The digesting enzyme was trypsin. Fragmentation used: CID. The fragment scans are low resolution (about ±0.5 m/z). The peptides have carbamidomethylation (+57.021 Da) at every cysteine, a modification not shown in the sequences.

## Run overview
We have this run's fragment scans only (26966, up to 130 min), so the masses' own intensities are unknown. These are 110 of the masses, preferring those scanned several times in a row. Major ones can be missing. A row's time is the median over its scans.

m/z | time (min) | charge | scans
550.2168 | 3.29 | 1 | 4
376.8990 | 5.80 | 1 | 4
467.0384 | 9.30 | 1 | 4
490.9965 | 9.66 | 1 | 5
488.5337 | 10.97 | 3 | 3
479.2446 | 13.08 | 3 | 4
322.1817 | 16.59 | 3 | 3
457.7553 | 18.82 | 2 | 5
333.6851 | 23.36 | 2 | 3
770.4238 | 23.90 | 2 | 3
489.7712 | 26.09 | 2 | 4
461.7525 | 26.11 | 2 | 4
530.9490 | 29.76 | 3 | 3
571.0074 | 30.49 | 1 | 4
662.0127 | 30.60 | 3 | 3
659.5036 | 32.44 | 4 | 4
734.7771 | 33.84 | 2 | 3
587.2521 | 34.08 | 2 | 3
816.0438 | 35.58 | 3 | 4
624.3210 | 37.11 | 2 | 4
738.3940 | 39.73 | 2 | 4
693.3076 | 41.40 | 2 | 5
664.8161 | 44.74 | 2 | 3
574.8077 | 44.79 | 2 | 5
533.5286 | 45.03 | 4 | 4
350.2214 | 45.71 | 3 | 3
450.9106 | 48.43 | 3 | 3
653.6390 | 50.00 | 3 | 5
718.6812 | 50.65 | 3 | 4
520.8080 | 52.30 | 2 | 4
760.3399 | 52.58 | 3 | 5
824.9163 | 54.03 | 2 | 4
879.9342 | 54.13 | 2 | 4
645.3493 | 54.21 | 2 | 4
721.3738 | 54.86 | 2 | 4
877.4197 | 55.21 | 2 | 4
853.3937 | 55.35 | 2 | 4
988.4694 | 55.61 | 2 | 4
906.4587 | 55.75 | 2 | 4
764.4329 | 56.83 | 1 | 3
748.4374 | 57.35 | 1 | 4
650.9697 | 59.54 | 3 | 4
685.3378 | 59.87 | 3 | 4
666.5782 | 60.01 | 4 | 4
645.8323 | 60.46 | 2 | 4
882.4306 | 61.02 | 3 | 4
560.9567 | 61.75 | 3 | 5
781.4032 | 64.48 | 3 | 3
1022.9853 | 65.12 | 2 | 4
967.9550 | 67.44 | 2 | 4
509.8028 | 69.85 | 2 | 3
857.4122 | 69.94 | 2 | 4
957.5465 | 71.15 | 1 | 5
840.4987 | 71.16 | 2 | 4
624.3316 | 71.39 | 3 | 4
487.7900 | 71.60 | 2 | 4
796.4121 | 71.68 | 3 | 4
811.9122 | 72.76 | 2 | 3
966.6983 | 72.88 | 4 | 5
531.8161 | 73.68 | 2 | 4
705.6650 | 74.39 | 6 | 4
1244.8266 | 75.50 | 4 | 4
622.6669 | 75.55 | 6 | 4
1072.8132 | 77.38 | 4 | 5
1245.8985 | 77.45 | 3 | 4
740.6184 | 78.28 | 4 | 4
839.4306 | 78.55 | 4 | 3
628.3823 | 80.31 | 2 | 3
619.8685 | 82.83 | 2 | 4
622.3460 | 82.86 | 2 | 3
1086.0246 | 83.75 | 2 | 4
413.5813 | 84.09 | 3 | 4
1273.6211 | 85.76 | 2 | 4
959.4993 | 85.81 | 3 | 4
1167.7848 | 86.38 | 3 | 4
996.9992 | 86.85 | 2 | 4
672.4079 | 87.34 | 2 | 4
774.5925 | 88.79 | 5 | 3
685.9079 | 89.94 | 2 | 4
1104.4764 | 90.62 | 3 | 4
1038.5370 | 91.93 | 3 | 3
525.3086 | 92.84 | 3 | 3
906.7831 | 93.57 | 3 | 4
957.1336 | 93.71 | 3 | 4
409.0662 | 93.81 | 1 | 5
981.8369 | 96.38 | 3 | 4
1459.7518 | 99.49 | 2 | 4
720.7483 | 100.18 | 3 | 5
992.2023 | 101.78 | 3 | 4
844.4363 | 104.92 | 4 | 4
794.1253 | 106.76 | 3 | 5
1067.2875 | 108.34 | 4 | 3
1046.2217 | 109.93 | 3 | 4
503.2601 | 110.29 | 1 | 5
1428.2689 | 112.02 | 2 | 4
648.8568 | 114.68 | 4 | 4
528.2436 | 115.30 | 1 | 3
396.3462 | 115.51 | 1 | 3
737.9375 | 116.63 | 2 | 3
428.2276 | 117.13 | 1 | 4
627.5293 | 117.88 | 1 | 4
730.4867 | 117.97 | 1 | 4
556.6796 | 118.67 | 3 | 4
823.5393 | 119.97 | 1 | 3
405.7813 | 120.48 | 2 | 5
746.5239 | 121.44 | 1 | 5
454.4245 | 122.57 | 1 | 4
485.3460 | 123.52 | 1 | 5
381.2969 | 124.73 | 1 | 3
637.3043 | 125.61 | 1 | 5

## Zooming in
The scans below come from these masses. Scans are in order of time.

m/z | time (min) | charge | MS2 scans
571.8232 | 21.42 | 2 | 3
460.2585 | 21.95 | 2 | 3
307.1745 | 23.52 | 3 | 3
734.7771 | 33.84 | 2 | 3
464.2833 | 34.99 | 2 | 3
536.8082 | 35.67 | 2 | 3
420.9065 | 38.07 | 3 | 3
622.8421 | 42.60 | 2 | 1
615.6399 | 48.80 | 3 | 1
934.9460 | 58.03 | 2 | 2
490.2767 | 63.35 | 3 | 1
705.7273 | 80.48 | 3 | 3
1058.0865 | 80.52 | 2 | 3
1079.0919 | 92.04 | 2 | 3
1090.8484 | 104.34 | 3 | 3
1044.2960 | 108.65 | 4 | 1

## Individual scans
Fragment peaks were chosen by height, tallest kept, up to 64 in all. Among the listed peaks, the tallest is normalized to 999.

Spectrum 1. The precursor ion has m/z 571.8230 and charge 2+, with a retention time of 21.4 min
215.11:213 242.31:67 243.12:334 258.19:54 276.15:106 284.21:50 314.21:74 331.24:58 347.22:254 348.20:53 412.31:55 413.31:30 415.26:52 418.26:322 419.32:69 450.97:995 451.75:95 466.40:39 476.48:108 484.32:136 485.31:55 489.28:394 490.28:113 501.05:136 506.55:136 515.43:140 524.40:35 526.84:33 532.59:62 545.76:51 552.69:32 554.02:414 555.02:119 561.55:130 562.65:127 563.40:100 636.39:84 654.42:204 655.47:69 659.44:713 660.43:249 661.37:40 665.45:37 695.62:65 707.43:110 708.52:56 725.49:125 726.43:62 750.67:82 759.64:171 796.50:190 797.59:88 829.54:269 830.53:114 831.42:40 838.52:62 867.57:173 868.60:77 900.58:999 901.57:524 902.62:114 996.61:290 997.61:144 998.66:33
Call: LEAK[Acetyl]K[Acetyl]AAAEK
Confidence in the match: 90%
Peak annotations:
m/z 215.11: a2
m/z 243.12: b2
m/z 258.19: y2-H2O
m/z 276.15: y2
m/z 314.21: b3
m/z 347.22: y3
m/z 415.26: y7(2+)
m/z 418.26: y4
m/z 419.32: y4 M+1
m/z 450.97: y8(2+)
m/z 466.40: b4-H2O
m/z 484.32: b4
m/z 485.31: b4 M+1
m/z 489.28: y5
m/z 490.28: y5 M+1
m/z 515.43: y9(2+)
m/z 636.39: b5-H2O
m/z 654.42: b5
m/z 655.47: b5 M+1
m/z 659.44: y6
m/z 660.43: y6 M+1
m/z 707.43: b6-H2O
m/z 725.49: b6
m/z 726.43: b6 M+1
m/z 796.50: b7
m/z 797.59: b7 M+1
m/z 829.54: y7
m/z 830.53: y7 M+1
m/z 867.57: b8
m/z 868.60: b8 M+1
m/z 900.58: y8
m/z 901.57: y8 M+1
m/z 996.61: b9
m/z 997.61: b9 M+1

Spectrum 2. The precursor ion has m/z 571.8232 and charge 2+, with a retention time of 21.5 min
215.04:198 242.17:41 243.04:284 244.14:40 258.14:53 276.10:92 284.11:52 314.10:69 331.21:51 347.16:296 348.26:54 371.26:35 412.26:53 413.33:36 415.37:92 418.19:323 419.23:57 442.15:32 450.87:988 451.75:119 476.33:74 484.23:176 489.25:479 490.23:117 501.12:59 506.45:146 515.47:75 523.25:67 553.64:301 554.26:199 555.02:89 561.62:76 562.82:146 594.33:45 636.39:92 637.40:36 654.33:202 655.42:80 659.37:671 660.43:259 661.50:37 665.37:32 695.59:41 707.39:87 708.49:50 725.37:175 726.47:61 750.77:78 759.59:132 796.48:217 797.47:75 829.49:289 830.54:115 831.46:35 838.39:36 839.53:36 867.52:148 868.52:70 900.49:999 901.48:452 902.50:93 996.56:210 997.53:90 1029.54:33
Same precursor as scan 1 and at about the same time. Shared peaks include scan 1's y3, y4, y5, y6, y7, y7(2+), y8 and y8(2+).
Call: LEAK[Acetyl]K[Acetyl]AAAEK
Confidence in the match: 90%
Peak annotations:
m/z 215.04: a2
m/z 243.04: b2
m/z 258.14: y2-H2O
m/z 276.10: y2
m/z 314.10: b3
m/z 347.16: y3
m/z 415.37: y7(2+)
m/z 418.19: y4
m/z 419.23: y4 M+1
m/z 450.87: y8(2+)
m/z 484.23: b4
m/z 489.25: y5
m/z 490.23: y5 M+1
m/z 562.82: precursor-H2O(2+)
m/z 636.39: b5-H2O
m/z 654.33: b5
m/z 655.42: b5 M+1
m/z 659.37: y6
m/z 660.43: y6 M+1
m/z 707.39: b6-H2O
m/z 725.37: b6
m/z 726.47: b6 M+1
m/z 796.48: b7
m/z 797.47: b7 M+1
m/z 829.49: y7
m/z 830.54: y7 M+1
m/z 867.52: b8
m/z 868.52: b8 M+1
m/z 900.49: y8
m/z 901.48: y8 M+1
m/z 996.56: b9
m/z 997.53: b9 M+1
m/z 1029.54: y9

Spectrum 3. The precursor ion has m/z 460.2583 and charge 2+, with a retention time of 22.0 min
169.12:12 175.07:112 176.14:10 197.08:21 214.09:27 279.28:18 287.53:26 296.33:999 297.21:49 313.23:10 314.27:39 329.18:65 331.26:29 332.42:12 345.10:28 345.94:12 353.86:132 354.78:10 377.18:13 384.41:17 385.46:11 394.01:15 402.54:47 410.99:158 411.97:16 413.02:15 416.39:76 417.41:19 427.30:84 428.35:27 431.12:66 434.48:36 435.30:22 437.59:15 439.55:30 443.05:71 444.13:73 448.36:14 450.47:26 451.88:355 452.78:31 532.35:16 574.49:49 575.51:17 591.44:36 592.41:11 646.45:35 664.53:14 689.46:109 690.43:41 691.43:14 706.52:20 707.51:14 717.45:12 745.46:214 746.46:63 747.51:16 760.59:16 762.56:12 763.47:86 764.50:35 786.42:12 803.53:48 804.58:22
Call: VNDFLRR
Confidence in the match: 99%
Peak annotations:
m/z 175.07: y1
m/z 197.08: b2-NH3
m/z 214.09: b2
m/z 296.33: y4(2+)
m/z 314.27: y2-NH3
m/z 329.18: b3
m/z 331.26: y2
m/z 353.86: y5(2+)
m/z 410.99: y6(2+)
m/z 427.30: y3-NH3
m/z 428.35: y3-NH3 M+1
m/z 591.44: y4
m/z 592.41: y4 M+1
m/z 689.46: y5-NH3
m/z 690.43: y5-NH3 M+1
m/z 706.52: y5
m/z 745.46: b6
m/z 746.46: b6 M+1
m/z 803.53: y6-NH3
m/z 804.58: y6-NH3 M+1

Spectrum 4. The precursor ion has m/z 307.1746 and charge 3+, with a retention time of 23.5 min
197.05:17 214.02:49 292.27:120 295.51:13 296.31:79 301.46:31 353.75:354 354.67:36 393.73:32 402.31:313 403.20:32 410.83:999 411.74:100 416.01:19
The same neutral mass as scan 3, at another charge. Recurring here: scan 3's b2, y4(2+), y5(2+) and y6(2+).
Call: VNDFLRR
Confidence in the match: 99%
Peak annotations:
m/z 214.02: b2
m/z 296.31: y4(2+)
m/z 301.46: precursor-H2O(3+)
m/z 353.75: y5(2+)
m/z 410.83: y6(2+)

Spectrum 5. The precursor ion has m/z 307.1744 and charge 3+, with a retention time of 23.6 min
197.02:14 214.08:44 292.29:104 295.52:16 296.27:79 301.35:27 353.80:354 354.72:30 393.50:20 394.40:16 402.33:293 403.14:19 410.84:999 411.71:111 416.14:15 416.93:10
The same precursor as scan 4 and at about the same time. Shared peaks include that scan's b2, y4(2+), y5(2+) and y6(2+).
Call: VNDFLRR
Confidence in the match: 99%
Peak annotations:
m/z 214.08: b2
m/z 296.27: y4(2+)
m/z 353.80: y5(2+)
m/z 410.84: y6(2+)

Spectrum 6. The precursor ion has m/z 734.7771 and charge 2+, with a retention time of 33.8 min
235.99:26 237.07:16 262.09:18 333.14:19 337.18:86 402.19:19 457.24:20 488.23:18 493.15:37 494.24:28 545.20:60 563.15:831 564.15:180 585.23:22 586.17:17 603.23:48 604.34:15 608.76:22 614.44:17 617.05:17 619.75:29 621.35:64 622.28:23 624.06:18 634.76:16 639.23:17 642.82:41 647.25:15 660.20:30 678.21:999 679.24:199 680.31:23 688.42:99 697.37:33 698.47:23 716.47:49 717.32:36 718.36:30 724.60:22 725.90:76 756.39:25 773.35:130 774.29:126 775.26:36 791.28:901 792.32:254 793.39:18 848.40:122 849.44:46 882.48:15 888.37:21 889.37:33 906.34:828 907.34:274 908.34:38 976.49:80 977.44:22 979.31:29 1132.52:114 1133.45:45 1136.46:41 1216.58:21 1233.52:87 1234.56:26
Call: TCACQGLDPETCG
Confidence in the match: 99%
Peak annotations:
m/z 235.99: y2
m/z 337.18: y3
m/z 493.15: b4
m/z 545.20: y5-H2O
m/z 563.15: y5
m/z 564.15: y5 M+1
m/z 603.23: b5-H2O
m/z 621.35: b5
m/z 622.28: b5 M+1
m/z 678.21: y6 or b6
m/z 725.90: precursor-H2O(2+)
m/z 773.35: b7-H2O or y7-H2O
m/z 791.28: y7
m/z 792.32: y7 M+1
m/z 848.40: y8
m/z 849.44: y8 M+1
m/z 888.37: b8-H2O
m/z 889.37: b8-NH3
m/z 906.34: b8
m/z 907.34: b8 M+1
m/z 976.49: y9
m/z 977.44: y9 M+1
m/z 1132.52: b10
m/z 1133.45: b10 M+1
m/z 1136.46: y10
m/z 1216.58: b11-NH3
m/z 1233.52: b11
m/z 1234.56: b11 M+1

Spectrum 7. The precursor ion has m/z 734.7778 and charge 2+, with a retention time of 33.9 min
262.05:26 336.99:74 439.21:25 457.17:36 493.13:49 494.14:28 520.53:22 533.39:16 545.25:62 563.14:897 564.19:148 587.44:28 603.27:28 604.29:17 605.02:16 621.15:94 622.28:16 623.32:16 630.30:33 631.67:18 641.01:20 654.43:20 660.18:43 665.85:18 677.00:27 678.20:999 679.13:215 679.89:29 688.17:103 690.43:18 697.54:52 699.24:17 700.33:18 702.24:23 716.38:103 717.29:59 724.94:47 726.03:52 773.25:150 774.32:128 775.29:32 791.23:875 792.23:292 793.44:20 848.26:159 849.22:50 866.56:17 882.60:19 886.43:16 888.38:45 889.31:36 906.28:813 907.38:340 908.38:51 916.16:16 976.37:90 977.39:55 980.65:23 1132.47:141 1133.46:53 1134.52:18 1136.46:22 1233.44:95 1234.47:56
Same precursor as scan 6 and at about the same time. Recurring here: scan 6's b10, b11, y3, y5, y7, y8, y9 and y10.
Call: TCACQGLDPETCG
Confidence in the match: 99%
Peak annotations:
m/z 262.05: b2
m/z 336.99: y3
m/z 493.13: b4
m/z 563.14: y5
m/z 564.19: y5 M+1
m/z 603.27: b5-H2O
m/z 621.15: b5
m/z 622.28: b5 M+1
m/z 678.20: y6
m/z 679.13: y6 M+1
m/z 773.25: b7-H2O or y7-H2O
m/z 791.23: y7
m/z 792.23: y7 M+1
m/z 848.26: y8
m/z 849.22: y8 M+1
m/z 888.38: b8-H2O
m/z 906.28: b8
m/z 907.38: b8 M+1
m/z 976.37: y9
m/z 977.39: y9 M+1
m/z 1132.47: b10
m/z 1133.46: b10 M+1
m/z 1136.46: y10
m/z 1233.44: b11
m/z 1234.47: b11 M+1

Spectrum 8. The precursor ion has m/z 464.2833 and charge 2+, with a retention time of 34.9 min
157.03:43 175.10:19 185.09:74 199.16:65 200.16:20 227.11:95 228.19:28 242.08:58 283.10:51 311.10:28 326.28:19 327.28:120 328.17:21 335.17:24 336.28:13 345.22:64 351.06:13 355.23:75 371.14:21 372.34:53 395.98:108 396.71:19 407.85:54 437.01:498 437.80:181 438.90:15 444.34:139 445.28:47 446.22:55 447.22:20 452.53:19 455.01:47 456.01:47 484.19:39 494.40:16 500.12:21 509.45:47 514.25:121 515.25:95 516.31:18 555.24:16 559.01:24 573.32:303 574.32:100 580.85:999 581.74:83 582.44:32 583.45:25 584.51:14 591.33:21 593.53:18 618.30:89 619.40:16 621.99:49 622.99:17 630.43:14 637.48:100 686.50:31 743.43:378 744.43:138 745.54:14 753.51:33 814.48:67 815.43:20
Call: IAGLEVK[Acetyl]R
Confidence in the match: 99%
Peak annotations:
m/z 175.10: y1
m/z 185.09: b2
m/z 242.08: b3
m/z 327.28: y2-H2O or a4
m/z 345.22: y2
m/z 355.23: b4
m/z 372.34: y6(2+)
m/z 407.85: y7(2+)
m/z 444.34: y3
m/z 445.28: y3 M+1
m/z 484.19: b5
m/z 573.32: y4
m/z 574.32: y4 M+1
m/z 686.50: y5
m/z 743.43: y6
m/z 744.43: y6 M+1
m/z 753.51: b7
m/z 814.48: y7
m/z 815.43: y7 M+1

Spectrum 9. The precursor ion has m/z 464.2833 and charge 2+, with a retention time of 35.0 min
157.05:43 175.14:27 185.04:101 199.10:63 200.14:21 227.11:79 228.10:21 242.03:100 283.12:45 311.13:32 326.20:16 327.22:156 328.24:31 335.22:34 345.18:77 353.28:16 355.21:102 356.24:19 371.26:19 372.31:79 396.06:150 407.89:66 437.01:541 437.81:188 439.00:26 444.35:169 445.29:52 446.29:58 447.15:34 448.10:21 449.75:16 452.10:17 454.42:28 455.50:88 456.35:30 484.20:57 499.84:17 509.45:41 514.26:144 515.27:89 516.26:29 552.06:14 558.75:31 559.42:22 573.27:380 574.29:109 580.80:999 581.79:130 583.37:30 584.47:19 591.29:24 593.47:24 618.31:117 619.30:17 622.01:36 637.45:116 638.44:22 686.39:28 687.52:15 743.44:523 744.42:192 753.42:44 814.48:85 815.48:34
Same precursor as scan 8 and at about the same time. The peaks in common include scan 8's y1, y2, y3, y4, y5, y6, y6(2+) and y7.
Call: IAGLEVK[Acetyl]R
Confidence in the match: 99%
Peak annotations:
m/z 175.14: y1
m/z 185.04: b2
m/z 242.03: b3
m/z 327.22: y2-H2O or a4
m/z 345.18: y2
m/z 355.21: b4
m/z 356.24: b4 M+1
m/z 372.31: y6(2+)
m/z 444.35: y3
m/z 445.29: y3 M+1
m/z 455.50: precursor-H2O(2+)
m/z 484.20: b5
m/z 573.27: y4
m/z 574.29: y4 M+1
m/z 583.37: b6
m/z 686.39: y5
m/z 687.52: y5 M+1
m/z 743.44: y6
m/z 744.42: y6 M+1
m/z 753.42: b7
m/z 814.48: y7
m/z 815.48: y7 M+1

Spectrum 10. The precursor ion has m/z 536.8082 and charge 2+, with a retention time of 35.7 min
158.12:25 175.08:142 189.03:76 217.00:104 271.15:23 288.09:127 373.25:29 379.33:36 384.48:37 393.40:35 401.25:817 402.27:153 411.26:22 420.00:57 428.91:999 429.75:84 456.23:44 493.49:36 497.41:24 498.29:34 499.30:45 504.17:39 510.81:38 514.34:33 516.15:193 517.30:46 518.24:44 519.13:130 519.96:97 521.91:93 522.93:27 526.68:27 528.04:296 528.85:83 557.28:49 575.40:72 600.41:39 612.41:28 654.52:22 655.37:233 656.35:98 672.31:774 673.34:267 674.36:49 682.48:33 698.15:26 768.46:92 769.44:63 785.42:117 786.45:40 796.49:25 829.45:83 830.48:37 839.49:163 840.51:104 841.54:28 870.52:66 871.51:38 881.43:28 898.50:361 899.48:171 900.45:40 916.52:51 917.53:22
Call: SEAIRDILR
Confidence in the match: 99%
Peak annotations:
m/z 158.12: y1-NH3
m/z 175.08: y1
m/z 189.03: a2
m/z 217.00: b2
m/z 288.09: b3 or y2
m/z 401.25: y3
m/z 402.27: y3 M+1
m/z 428.91: y7(2+)
m/z 498.29: y4-H2O
m/z 499.30: y4-NH3
m/z 516.15: y4
m/z 517.30: y4 M+1
m/z 528.04: precursor-H2O(2+)
m/z 557.28: b5
m/z 655.37: y5-NH3 or b6-NH3
m/z 672.31: y5 or b6
m/z 768.46: y6-NH3
m/z 785.42: y6 or b7
m/z 839.49: y7-NH3
m/z 840.51: y7-NH3 M+1
m/z 881.43: b8-NH3
m/z 898.50: b8
m/z 899.48: b8 M+1

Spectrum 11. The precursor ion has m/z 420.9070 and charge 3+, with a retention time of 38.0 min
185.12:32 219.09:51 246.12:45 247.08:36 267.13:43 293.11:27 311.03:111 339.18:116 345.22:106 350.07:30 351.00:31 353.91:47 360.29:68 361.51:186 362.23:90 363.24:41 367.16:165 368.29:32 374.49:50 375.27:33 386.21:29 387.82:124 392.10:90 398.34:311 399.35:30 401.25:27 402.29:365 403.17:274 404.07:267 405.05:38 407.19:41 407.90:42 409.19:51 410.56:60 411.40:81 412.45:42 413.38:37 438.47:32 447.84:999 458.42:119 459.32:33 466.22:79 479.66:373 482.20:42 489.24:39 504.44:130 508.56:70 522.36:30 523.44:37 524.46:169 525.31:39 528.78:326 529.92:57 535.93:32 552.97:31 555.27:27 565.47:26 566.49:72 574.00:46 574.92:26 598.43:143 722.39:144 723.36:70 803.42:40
Call: NMVLQTTKGLR
Confidence in the match: 85%
Peak annotations:
m/z 246.12: b2
m/z 345.22: y3 or b3
m/z 402.29: y7(2+)
m/z 458.42: b4
m/z 459.32: b4 M+1
m/z 508.56: y9(2+)
m/z 574.00: y10(2+)
m/z 803.42: y7

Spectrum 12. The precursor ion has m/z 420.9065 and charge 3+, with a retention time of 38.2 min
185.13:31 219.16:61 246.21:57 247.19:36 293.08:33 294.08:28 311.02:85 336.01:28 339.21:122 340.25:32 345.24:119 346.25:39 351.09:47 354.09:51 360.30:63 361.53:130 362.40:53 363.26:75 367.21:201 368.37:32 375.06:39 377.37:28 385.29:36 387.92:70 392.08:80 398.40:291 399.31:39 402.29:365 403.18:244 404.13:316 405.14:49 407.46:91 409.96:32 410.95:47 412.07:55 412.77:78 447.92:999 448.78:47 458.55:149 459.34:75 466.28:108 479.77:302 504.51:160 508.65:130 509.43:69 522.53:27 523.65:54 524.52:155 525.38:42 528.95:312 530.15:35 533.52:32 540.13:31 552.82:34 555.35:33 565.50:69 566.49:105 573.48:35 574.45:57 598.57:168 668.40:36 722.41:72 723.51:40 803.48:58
The same precursor as scan 11 and at about the same time. Recurring here: scan 11's b2, y7, y7(2+) and y9(2+).
Call: NMVLQTTKGLR
Confidence in the match: 85%
Peak annotations:
m/z 246.21: b2
m/z 345.24: y3 or b3
m/z 402.29: y7(2+)
m/z 508.65: y9(2+)
m/z 574.45: y5
m/z 803.48: y7

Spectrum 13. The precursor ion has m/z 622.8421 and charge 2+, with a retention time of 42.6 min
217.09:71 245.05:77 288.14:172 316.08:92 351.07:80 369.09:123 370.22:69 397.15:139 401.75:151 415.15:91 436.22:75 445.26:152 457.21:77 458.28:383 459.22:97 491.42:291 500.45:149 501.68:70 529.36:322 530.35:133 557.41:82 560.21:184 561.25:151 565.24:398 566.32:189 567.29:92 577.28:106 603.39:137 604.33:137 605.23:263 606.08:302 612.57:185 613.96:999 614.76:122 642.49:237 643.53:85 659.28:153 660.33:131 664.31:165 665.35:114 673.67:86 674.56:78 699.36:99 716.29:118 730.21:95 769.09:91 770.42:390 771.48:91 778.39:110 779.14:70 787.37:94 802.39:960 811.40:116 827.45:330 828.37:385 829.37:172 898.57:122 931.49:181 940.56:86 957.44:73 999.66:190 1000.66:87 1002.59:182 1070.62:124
Call: MNTQQLAK[Acetyl]LR
Confidence in the match: 99%
Peak annotations:
m/z 288.14: y2
m/z 457.21: b4-H2O
m/z 458.28: y3
m/z 459.22: y3 M+1
m/z 500.45: y8(2+)
m/z 529.36: y4
m/z 530.35: y4 M+1
m/z 557.41: y9(2+)
m/z 603.39: b5
m/z 613.96: precursor-H2O(2+)
m/z 642.49: y5
m/z 643.53: y5 M+1
m/z 699.36: b6-NH3
m/z 716.29: b6
m/z 770.42: y6
m/z 771.48: y6 M+1
m/z 787.37: b7
m/z 898.57: y7
m/z 957.44: b8
m/z 999.66: y8
m/z 1000.66: y8 M+1
m/z 1070.62: b9

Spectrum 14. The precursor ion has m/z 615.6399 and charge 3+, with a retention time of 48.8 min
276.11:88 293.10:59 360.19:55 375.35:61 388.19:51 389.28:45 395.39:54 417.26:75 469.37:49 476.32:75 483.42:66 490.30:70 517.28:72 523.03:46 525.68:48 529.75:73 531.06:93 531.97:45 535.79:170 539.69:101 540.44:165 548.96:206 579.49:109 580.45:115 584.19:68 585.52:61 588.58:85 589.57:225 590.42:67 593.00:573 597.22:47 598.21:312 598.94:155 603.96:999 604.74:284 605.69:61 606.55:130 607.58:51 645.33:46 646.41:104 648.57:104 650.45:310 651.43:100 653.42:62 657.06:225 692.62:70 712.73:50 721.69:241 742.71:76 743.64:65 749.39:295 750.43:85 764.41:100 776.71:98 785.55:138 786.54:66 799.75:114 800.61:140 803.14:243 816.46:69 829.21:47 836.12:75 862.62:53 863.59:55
Call: LHNMQNGSTLVCTLTR
Confidence in the match: 99%
Peak annotations:
m/z 276.11: y2
m/z 490.30: y4
m/z 548.96: b10(2+)
m/z 598.21: b11(2+)
m/z 650.45: y5
m/z 651.43: y5 M+1
m/z 749.39: y6
m/z 750.43: y6 M+1
m/z 785.55: b14(2+)
m/z 862.62: y7

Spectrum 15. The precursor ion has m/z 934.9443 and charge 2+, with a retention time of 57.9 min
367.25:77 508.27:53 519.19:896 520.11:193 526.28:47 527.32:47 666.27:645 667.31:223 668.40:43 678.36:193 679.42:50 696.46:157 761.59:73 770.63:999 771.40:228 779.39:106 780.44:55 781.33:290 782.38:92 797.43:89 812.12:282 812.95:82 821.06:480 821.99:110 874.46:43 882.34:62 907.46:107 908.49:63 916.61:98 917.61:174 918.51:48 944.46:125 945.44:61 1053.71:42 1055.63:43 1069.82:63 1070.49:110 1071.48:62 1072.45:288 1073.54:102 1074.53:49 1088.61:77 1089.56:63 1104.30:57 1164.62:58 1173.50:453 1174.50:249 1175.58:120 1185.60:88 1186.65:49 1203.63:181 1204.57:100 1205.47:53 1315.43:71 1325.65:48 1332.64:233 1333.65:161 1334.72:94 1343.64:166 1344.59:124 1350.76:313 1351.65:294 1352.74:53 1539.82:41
Call: LDTPVK[Acetyl]TQYDFPSCR
Confidence in the match: 99%
Peak annotations:
m/z 508.27: b5-H2O
m/z 519.19: y4
m/z 520.11: y4 M+1
m/z 526.28: b5
m/z 666.27: y5
m/z 667.31: y5 M+1
m/z 678.36: b6-H2O
m/z 696.46: b6
m/z 770.63: y12(2+)
m/z 779.39: b7-H2O
m/z 781.33: y6
m/z 782.38: y6 M+1
m/z 797.43: b7
m/z 812.12: y13-H2O(2+)
m/z 821.06: y13(2+)
m/z 907.46: b8-H2O
m/z 944.46: y7
m/z 945.44: y7 M+1
m/z 1070.49: b9-H2O
m/z 1072.45: y8
m/z 1073.54: y8 M+1
m/z 1088.61: b9
m/z 1089.56: b9 M+1
m/z 1173.50: y9
m/z 1174.50: y9 M+1
m/z 1185.60: b10-H2O
m/z 1203.63: b10
m/z 1204.57: b10 M+1
m/z 1325.65: y10-H2O
m/z 1332.64: b11-H2O
m/z 1343.64: y10
m/z 1344.59: y10 M+1
m/z 1350.76: b11
m/z 1351.65: b11 M+1
m/z 1539.82: y12

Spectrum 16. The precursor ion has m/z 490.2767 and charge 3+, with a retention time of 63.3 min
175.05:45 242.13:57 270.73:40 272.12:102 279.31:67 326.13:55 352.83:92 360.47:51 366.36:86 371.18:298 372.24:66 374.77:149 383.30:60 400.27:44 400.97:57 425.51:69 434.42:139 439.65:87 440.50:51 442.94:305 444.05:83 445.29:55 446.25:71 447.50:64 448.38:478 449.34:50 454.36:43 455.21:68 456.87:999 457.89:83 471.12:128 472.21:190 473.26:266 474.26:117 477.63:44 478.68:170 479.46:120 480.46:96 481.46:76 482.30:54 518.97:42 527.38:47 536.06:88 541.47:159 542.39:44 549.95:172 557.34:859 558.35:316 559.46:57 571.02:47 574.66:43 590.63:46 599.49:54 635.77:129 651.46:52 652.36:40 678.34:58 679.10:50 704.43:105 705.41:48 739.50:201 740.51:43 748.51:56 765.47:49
Call: LGRLPNNFWVPR
Confidence in the match: 99%
Peak annotations:
m/z 175.05: y1
m/z 272.12: y2
m/z 352.83: y5(2+)
m/z 371.18: y3
m/z 372.24: y3 M+1
m/z 383.30: b7(2+)
m/z 456.87: b8(2+)
m/z 549.95: b9(2+)
m/z 557.34: y4
m/z 558.35: y4 M+1
m/z 599.49: b10(2+)
m/z 651.46: b6
m/z 678.34: y11(2+)
m/z 704.43: y5
m/z 705.41: y5 M+1
m/z 765.47: b7

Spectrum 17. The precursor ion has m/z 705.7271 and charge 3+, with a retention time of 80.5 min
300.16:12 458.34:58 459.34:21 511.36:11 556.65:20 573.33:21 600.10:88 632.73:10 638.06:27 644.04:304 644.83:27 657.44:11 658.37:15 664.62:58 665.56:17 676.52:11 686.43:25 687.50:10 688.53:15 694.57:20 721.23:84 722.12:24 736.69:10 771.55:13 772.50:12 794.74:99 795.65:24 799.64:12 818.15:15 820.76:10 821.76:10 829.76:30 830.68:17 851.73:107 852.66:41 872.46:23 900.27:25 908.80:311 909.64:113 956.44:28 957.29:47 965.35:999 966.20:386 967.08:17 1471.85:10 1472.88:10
Call: SVLNNFIESPSKLLDTPIK
Confidence in the match: 99%
Peak annotations:
m/z 458.34: y4
m/z 459.34: y4 M+1
m/z 573.33: y5
m/z 600.10: y11(2+)
m/z 644.04: y17(3+)
m/z 664.62: y12(2+)
m/z 686.43: y6
m/z 687.50: y6 M+1
m/z 721.23: y13(2+)
m/z 794.74: y14(2+)
m/z 829.76: b15(2+)
m/z 851.73: y15(2+)
m/z 908.80: y16(2+)
m/z 965.35: y17(2+)

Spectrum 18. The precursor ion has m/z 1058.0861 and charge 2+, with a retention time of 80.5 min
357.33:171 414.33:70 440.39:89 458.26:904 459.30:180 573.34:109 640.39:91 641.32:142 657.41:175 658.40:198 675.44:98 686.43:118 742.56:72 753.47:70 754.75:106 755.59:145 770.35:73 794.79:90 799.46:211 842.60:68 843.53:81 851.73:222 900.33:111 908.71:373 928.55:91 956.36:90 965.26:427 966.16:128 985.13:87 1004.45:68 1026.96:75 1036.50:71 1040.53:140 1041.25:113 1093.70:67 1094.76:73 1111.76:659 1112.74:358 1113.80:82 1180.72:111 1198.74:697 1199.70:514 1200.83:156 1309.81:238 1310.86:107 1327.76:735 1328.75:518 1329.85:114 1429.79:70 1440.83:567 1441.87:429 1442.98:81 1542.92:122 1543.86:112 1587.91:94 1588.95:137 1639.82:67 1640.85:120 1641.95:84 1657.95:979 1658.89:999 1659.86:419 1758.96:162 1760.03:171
Same neutral mass as scan 17, in a different charge state and at about the same time. The peaks in common include scan 17's y4, y5, y6, y14(2+), y15(2+), y16(2+) and y17(2+).
Call: SVLNNFIESPSKLLDTPIK
Confidence in the match: 99%
Peak annotations:
m/z 357.33: y3
m/z 414.33: b4
m/z 440.39: y4-H2O
m/z 458.26: y4
m/z 459.30: y4 M+1
m/z 573.34: y5
m/z 657.41: b6-H2O
m/z 658.40: b6-NH3
m/z 675.44: b6
m/z 686.43: y6
m/z 770.35: b7-H2O
m/z 794.79: y14(2+)
m/z 799.46: y7
m/z 842.60: y15-H2O(2+)
m/z 851.73: y15(2+)
m/z 908.71: y16(2+)
m/z 928.55: b17(2+)
m/z 965.26: y17(2+)
m/z 985.13: b18(2+)
m/z 1004.45: b9
m/z 1093.70: y10-H2O
m/z 1094.76: y10-NH3
m/z 1111.76: y10
m/z 1112.74: y10 M+1
m/z 1180.72: y11-H2O
m/z 1198.74: y11
m/z 1199.70: y11 M+1
m/z 1309.81: y12-H2O
m/z 1310.86: y12-H2O M+1
m/z 1327.76: y12
m/z 1328.75: y12 M+1
m/z 1429.79: b13
m/z 1440.83: y13
m/z 1441.87: y13 M+1
m/z 1542.92: b14
m/z 1543.86: b14 M+1
m/z 1587.91: y14
m/z 1639.82: b15-H2O
m/z 1640.85: b15-NH3
m/z 1641.95: b15-NH3 M+1
m/z 1657.95: b15
m/z 1658.89: b15 M+1
m/z 1758.96: b16
m/z 1760.03: b16 M+1

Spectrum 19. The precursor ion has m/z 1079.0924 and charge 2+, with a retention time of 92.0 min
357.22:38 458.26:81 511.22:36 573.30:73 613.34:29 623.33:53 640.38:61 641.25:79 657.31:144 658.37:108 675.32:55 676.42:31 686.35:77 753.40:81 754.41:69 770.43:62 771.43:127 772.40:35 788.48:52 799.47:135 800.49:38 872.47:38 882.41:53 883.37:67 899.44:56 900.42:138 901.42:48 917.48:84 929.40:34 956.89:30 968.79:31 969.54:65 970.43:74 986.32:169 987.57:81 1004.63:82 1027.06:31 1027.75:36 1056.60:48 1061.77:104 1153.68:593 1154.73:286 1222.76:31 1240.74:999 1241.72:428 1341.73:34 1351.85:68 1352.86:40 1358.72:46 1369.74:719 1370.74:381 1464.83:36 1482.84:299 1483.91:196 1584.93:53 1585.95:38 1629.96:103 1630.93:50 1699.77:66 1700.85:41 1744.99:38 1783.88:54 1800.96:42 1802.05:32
Compared with scan 17, the neutral mass is about 42.01 Da heavier. Shared peaks include that scan's y4, y5 and y6. Moved by the same mass, divided by the ion's charge: that scan's y15(2+) to 872.47, y16(2+) to 929.40, y17(2+) to 986.32.
Call: SVLNNFIESPSK[Acetyl]LLDTPIK
Confidence in the match: 99%
Peak annotations:
m/z 357.22: y3
m/z 458.26: y4
m/z 511.22: b5-NH3
m/z 573.30: y5
m/z 657.31: b6-H2O
m/z 675.32: b6
m/z 676.42: b6 M+1
m/z 686.35: y6
m/z 770.43: b7-H2O
m/z 771.43: b7-NH3
m/z 772.40: b7-NH3 M+1
m/z 788.48: b7
m/z 799.47: y7
m/z 800.49: y7 M+1
m/z 872.47: y15(2+)
m/z 899.44: b8-H2O
m/z 900.42: b8-NH3
m/z 901.42: b8-NH3 M+1
m/z 917.48: b8
m/z 929.40: y16(2+)
m/z 969.54: y8
m/z 986.32: y17(2+)
m/z 987.57: b9-NH3
m/z 1004.63: b9
m/z 1056.60: y9
m/z 1153.68: y10
m/z 1154.73: y10 M+1
m/z 1222.76: y11-H2O
m/z 1240.74: y11
m/z 1241.72: y11 M+1
m/z 1341.73: b12-NH3
m/z 1351.85: y12-H2O
m/z 1352.86: y12-H2O M+1
m/z 1358.72: b12
m/z 1369.74: y12
m/z 1370.74: y12 M+1
m/z 1464.83: y13-H2O
m/z 1482.84: y13
m/z 1483.91: y13 M+1
m/z 1584.93: b14
m/z 1585.95: b14 M+1
m/z 1629.96: y14
m/z 1630.93: y14 M+1
m/z 1699.77: b15
m/z 1700.85: b15 M+1
m/z 1783.88: b16-NH3
m/z 1800.96: b16
m/z 1802.05: b16 M+1

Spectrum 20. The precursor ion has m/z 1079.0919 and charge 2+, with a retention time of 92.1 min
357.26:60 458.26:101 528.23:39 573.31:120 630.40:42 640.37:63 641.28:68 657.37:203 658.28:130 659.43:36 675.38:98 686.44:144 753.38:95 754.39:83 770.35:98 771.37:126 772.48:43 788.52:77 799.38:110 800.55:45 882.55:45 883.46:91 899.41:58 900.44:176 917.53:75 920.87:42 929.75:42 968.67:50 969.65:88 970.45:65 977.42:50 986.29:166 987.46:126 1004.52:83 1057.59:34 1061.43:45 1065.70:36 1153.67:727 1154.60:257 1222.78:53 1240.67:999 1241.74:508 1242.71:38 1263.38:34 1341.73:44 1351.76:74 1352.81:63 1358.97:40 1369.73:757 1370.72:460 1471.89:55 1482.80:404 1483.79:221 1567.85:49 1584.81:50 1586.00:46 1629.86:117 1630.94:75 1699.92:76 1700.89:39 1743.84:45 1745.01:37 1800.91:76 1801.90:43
Same precursor as scan 19 and at about the same time. Recurring here: that scan's y7, y8, y10, y11, y12, y13, y14 and y17(2+).
Call: SVLNNFIESPSK[Acetyl]LLDTPIK
Confidence in the match: 99%
Peak annotations:
m/z 357.26: y3
m/z 458.26: y4
m/z 528.23: b5
m/z 573.31: y5
m/z 657.37: b6-H2O
m/z 675.38: b6
m/z 686.44: y6
m/z 770.35: b7-H2O
m/z 771.37: b7-NH3
m/z 772.48: b7-NH3 M+1
m/z 788.52: b7
m/z 799.38: y7
m/z 800.55: y7 M+1
m/z 899.41: b8-H2O
m/z 900.44: b8-NH3
m/z 917.53: b8
m/z 969.65: y8
m/z 970.45: y8 M+1
m/z 986.29: y17(2+)
m/z 1004.52: b9
m/z 1153.67: y10
m/z 1154.60: y10 M+1
m/z 1222.78: y11-H2O
m/z 1240.67: y11
m/z 1241.74: y11 M+1
m/z 1341.73: b12-NH3
m/z 1351.76: y12-H2O
m/z 1352.81: y12-H2O M+1
m/z 1369.73: y12
m/z 1370.72: y12 M+1
m/z 1471.89: b13
m/z 1482.80: y13
m/z 1483.79: y13 M+1
m/z 1567.85: b14-NH3
m/z 1584.81: b14
m/z 1586.00: b14 M+1
m/z 1629.86: y14
m/z 1630.94: y14 M+1
m/z 1699.92: b15
m/z 1700.89: b15 M+1
m/z 1743.84: y15
m/z 1745.01: y15 M+1
m/z 1800.91: b16
m/z 1801.90: b16 M+1

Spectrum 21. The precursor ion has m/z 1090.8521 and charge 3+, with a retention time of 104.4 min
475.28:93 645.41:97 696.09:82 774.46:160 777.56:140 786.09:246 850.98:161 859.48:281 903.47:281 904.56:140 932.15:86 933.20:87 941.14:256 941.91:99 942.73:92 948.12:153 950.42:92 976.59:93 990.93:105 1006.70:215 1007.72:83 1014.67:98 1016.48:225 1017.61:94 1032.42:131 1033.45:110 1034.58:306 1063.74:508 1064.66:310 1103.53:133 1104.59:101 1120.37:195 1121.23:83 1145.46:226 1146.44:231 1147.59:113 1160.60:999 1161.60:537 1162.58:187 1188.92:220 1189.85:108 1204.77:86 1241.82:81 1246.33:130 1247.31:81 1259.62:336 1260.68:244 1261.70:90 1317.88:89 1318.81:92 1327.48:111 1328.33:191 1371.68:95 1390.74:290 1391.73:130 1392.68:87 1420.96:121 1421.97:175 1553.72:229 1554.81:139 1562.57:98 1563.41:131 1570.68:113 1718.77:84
Call: GIMEGEYDHLPEQAFYMVGSIEEAVEKAK
Confidence in the match: 99%
Peak annotations:
m/z 475.28: y4
m/z 645.41: y6
m/z 696.09: y13(2+)
m/z 774.46: y7
m/z 777.56: y14(2+)
m/z 786.09: b14(2+)
m/z 859.48: b15(2+)
m/z 903.47: y8
m/z 904.56: y8 M+1
m/z 941.14: b16(2+)
m/z 950.42: y17(2+)
m/z 1006.70: b17(2+) or y18-NH3(2+)
m/z 1016.48: y9
m/z 1017.61: y9 M+1
m/z 1032.42: b9
m/z 1033.45: b9 M+1
m/z 1034.58: y27(3+)
m/z 1063.74: y19(2+)
m/z 1103.53: y10
m/z 1104.59: y10 M+1
m/z 1120.37: y20(2+)
m/z 1145.46: b10
m/z 1160.60: y11
m/z 1161.60: y11 M+1
m/z 1188.92: y21(2+)
m/z 1246.33: y22(2+)
m/z 1259.62: y12
m/z 1260.68: y12 M+1
m/z 1318.81: y23-H2O(2+)
m/z 1327.48: y23(2+)
m/z 1371.68: b12
m/z 1390.74: y13
m/z 1391.73: y13 M+1
m/z 1420.96: y25(2+)
m/z 1553.72: y14
m/z 1554.81: y14 M+1
m/z 1562.57: b28(2+)
m/z 1570.68: b14

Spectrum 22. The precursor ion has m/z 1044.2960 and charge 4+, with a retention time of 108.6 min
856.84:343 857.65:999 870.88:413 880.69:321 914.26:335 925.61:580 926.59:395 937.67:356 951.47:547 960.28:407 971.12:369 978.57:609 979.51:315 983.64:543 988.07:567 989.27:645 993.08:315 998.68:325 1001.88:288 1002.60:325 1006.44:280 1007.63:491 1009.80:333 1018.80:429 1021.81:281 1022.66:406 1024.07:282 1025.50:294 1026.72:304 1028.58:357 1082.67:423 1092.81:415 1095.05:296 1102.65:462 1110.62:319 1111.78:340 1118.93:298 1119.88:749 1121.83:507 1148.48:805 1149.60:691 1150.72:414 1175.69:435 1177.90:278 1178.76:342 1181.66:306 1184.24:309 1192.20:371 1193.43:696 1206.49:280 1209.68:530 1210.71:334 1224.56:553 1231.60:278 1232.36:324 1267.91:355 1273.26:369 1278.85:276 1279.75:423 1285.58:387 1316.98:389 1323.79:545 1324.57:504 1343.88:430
Call: LLIEEEAAKLVNPEELKQDAIDAVEQHGIVFIDEIDK
Confidence in the match: 99%
Peak annotations:
m/z 978.57: y8
m/z 979.51: y8 M+1
m/z 1006.44: y18(2+)
m/z 1110.62: b10
m/z 1148.48: y10
m/z 1149.60: y10 M+1
m/z 1192.20: y21(2+)
m/z 1209.68: b11
m/z 1210.71: b11 M+1
m/z 1231.60: b22(2+)
m/z 1285.58: y11
m/z 1316.98: b24(2+) or y35(3+)
m/z 1323.79: b12

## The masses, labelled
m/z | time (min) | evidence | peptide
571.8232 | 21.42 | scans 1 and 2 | LEAK[Acetyl]K[Acetyl]AAAEK
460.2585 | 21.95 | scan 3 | VNDFLRR
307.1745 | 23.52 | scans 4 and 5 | VNDFLRR
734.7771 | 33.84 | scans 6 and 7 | TCACQGLDPETCG
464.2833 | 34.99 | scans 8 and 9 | IAGLEVK[Acetyl]R
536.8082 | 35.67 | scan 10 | SEAIRDILR
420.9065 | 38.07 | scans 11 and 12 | NMVLQTTKGLR
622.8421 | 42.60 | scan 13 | MNTQQLAK[Acetyl]LR
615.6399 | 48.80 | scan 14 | LHNMQNGSTLVCTLTR
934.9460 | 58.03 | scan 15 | LDTPVK[Acetyl]TQYDFPSCR
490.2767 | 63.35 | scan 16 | LGRLPNNFWVPR
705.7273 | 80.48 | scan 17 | SVLNNFIESPSKLLDTPIK
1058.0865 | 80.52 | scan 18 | SVLNNFIESPSKLLDTPIK
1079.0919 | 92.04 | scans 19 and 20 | SVLNNFIESPSK[Acetyl]LLDTPIK
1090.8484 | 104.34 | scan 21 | GIMEGEYDHLPEQAFYMVGSIEEAVEKAK
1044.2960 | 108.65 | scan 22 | LLIEEEAAKLVNPEELKQDAIDAVEQHGIVFIDEIDK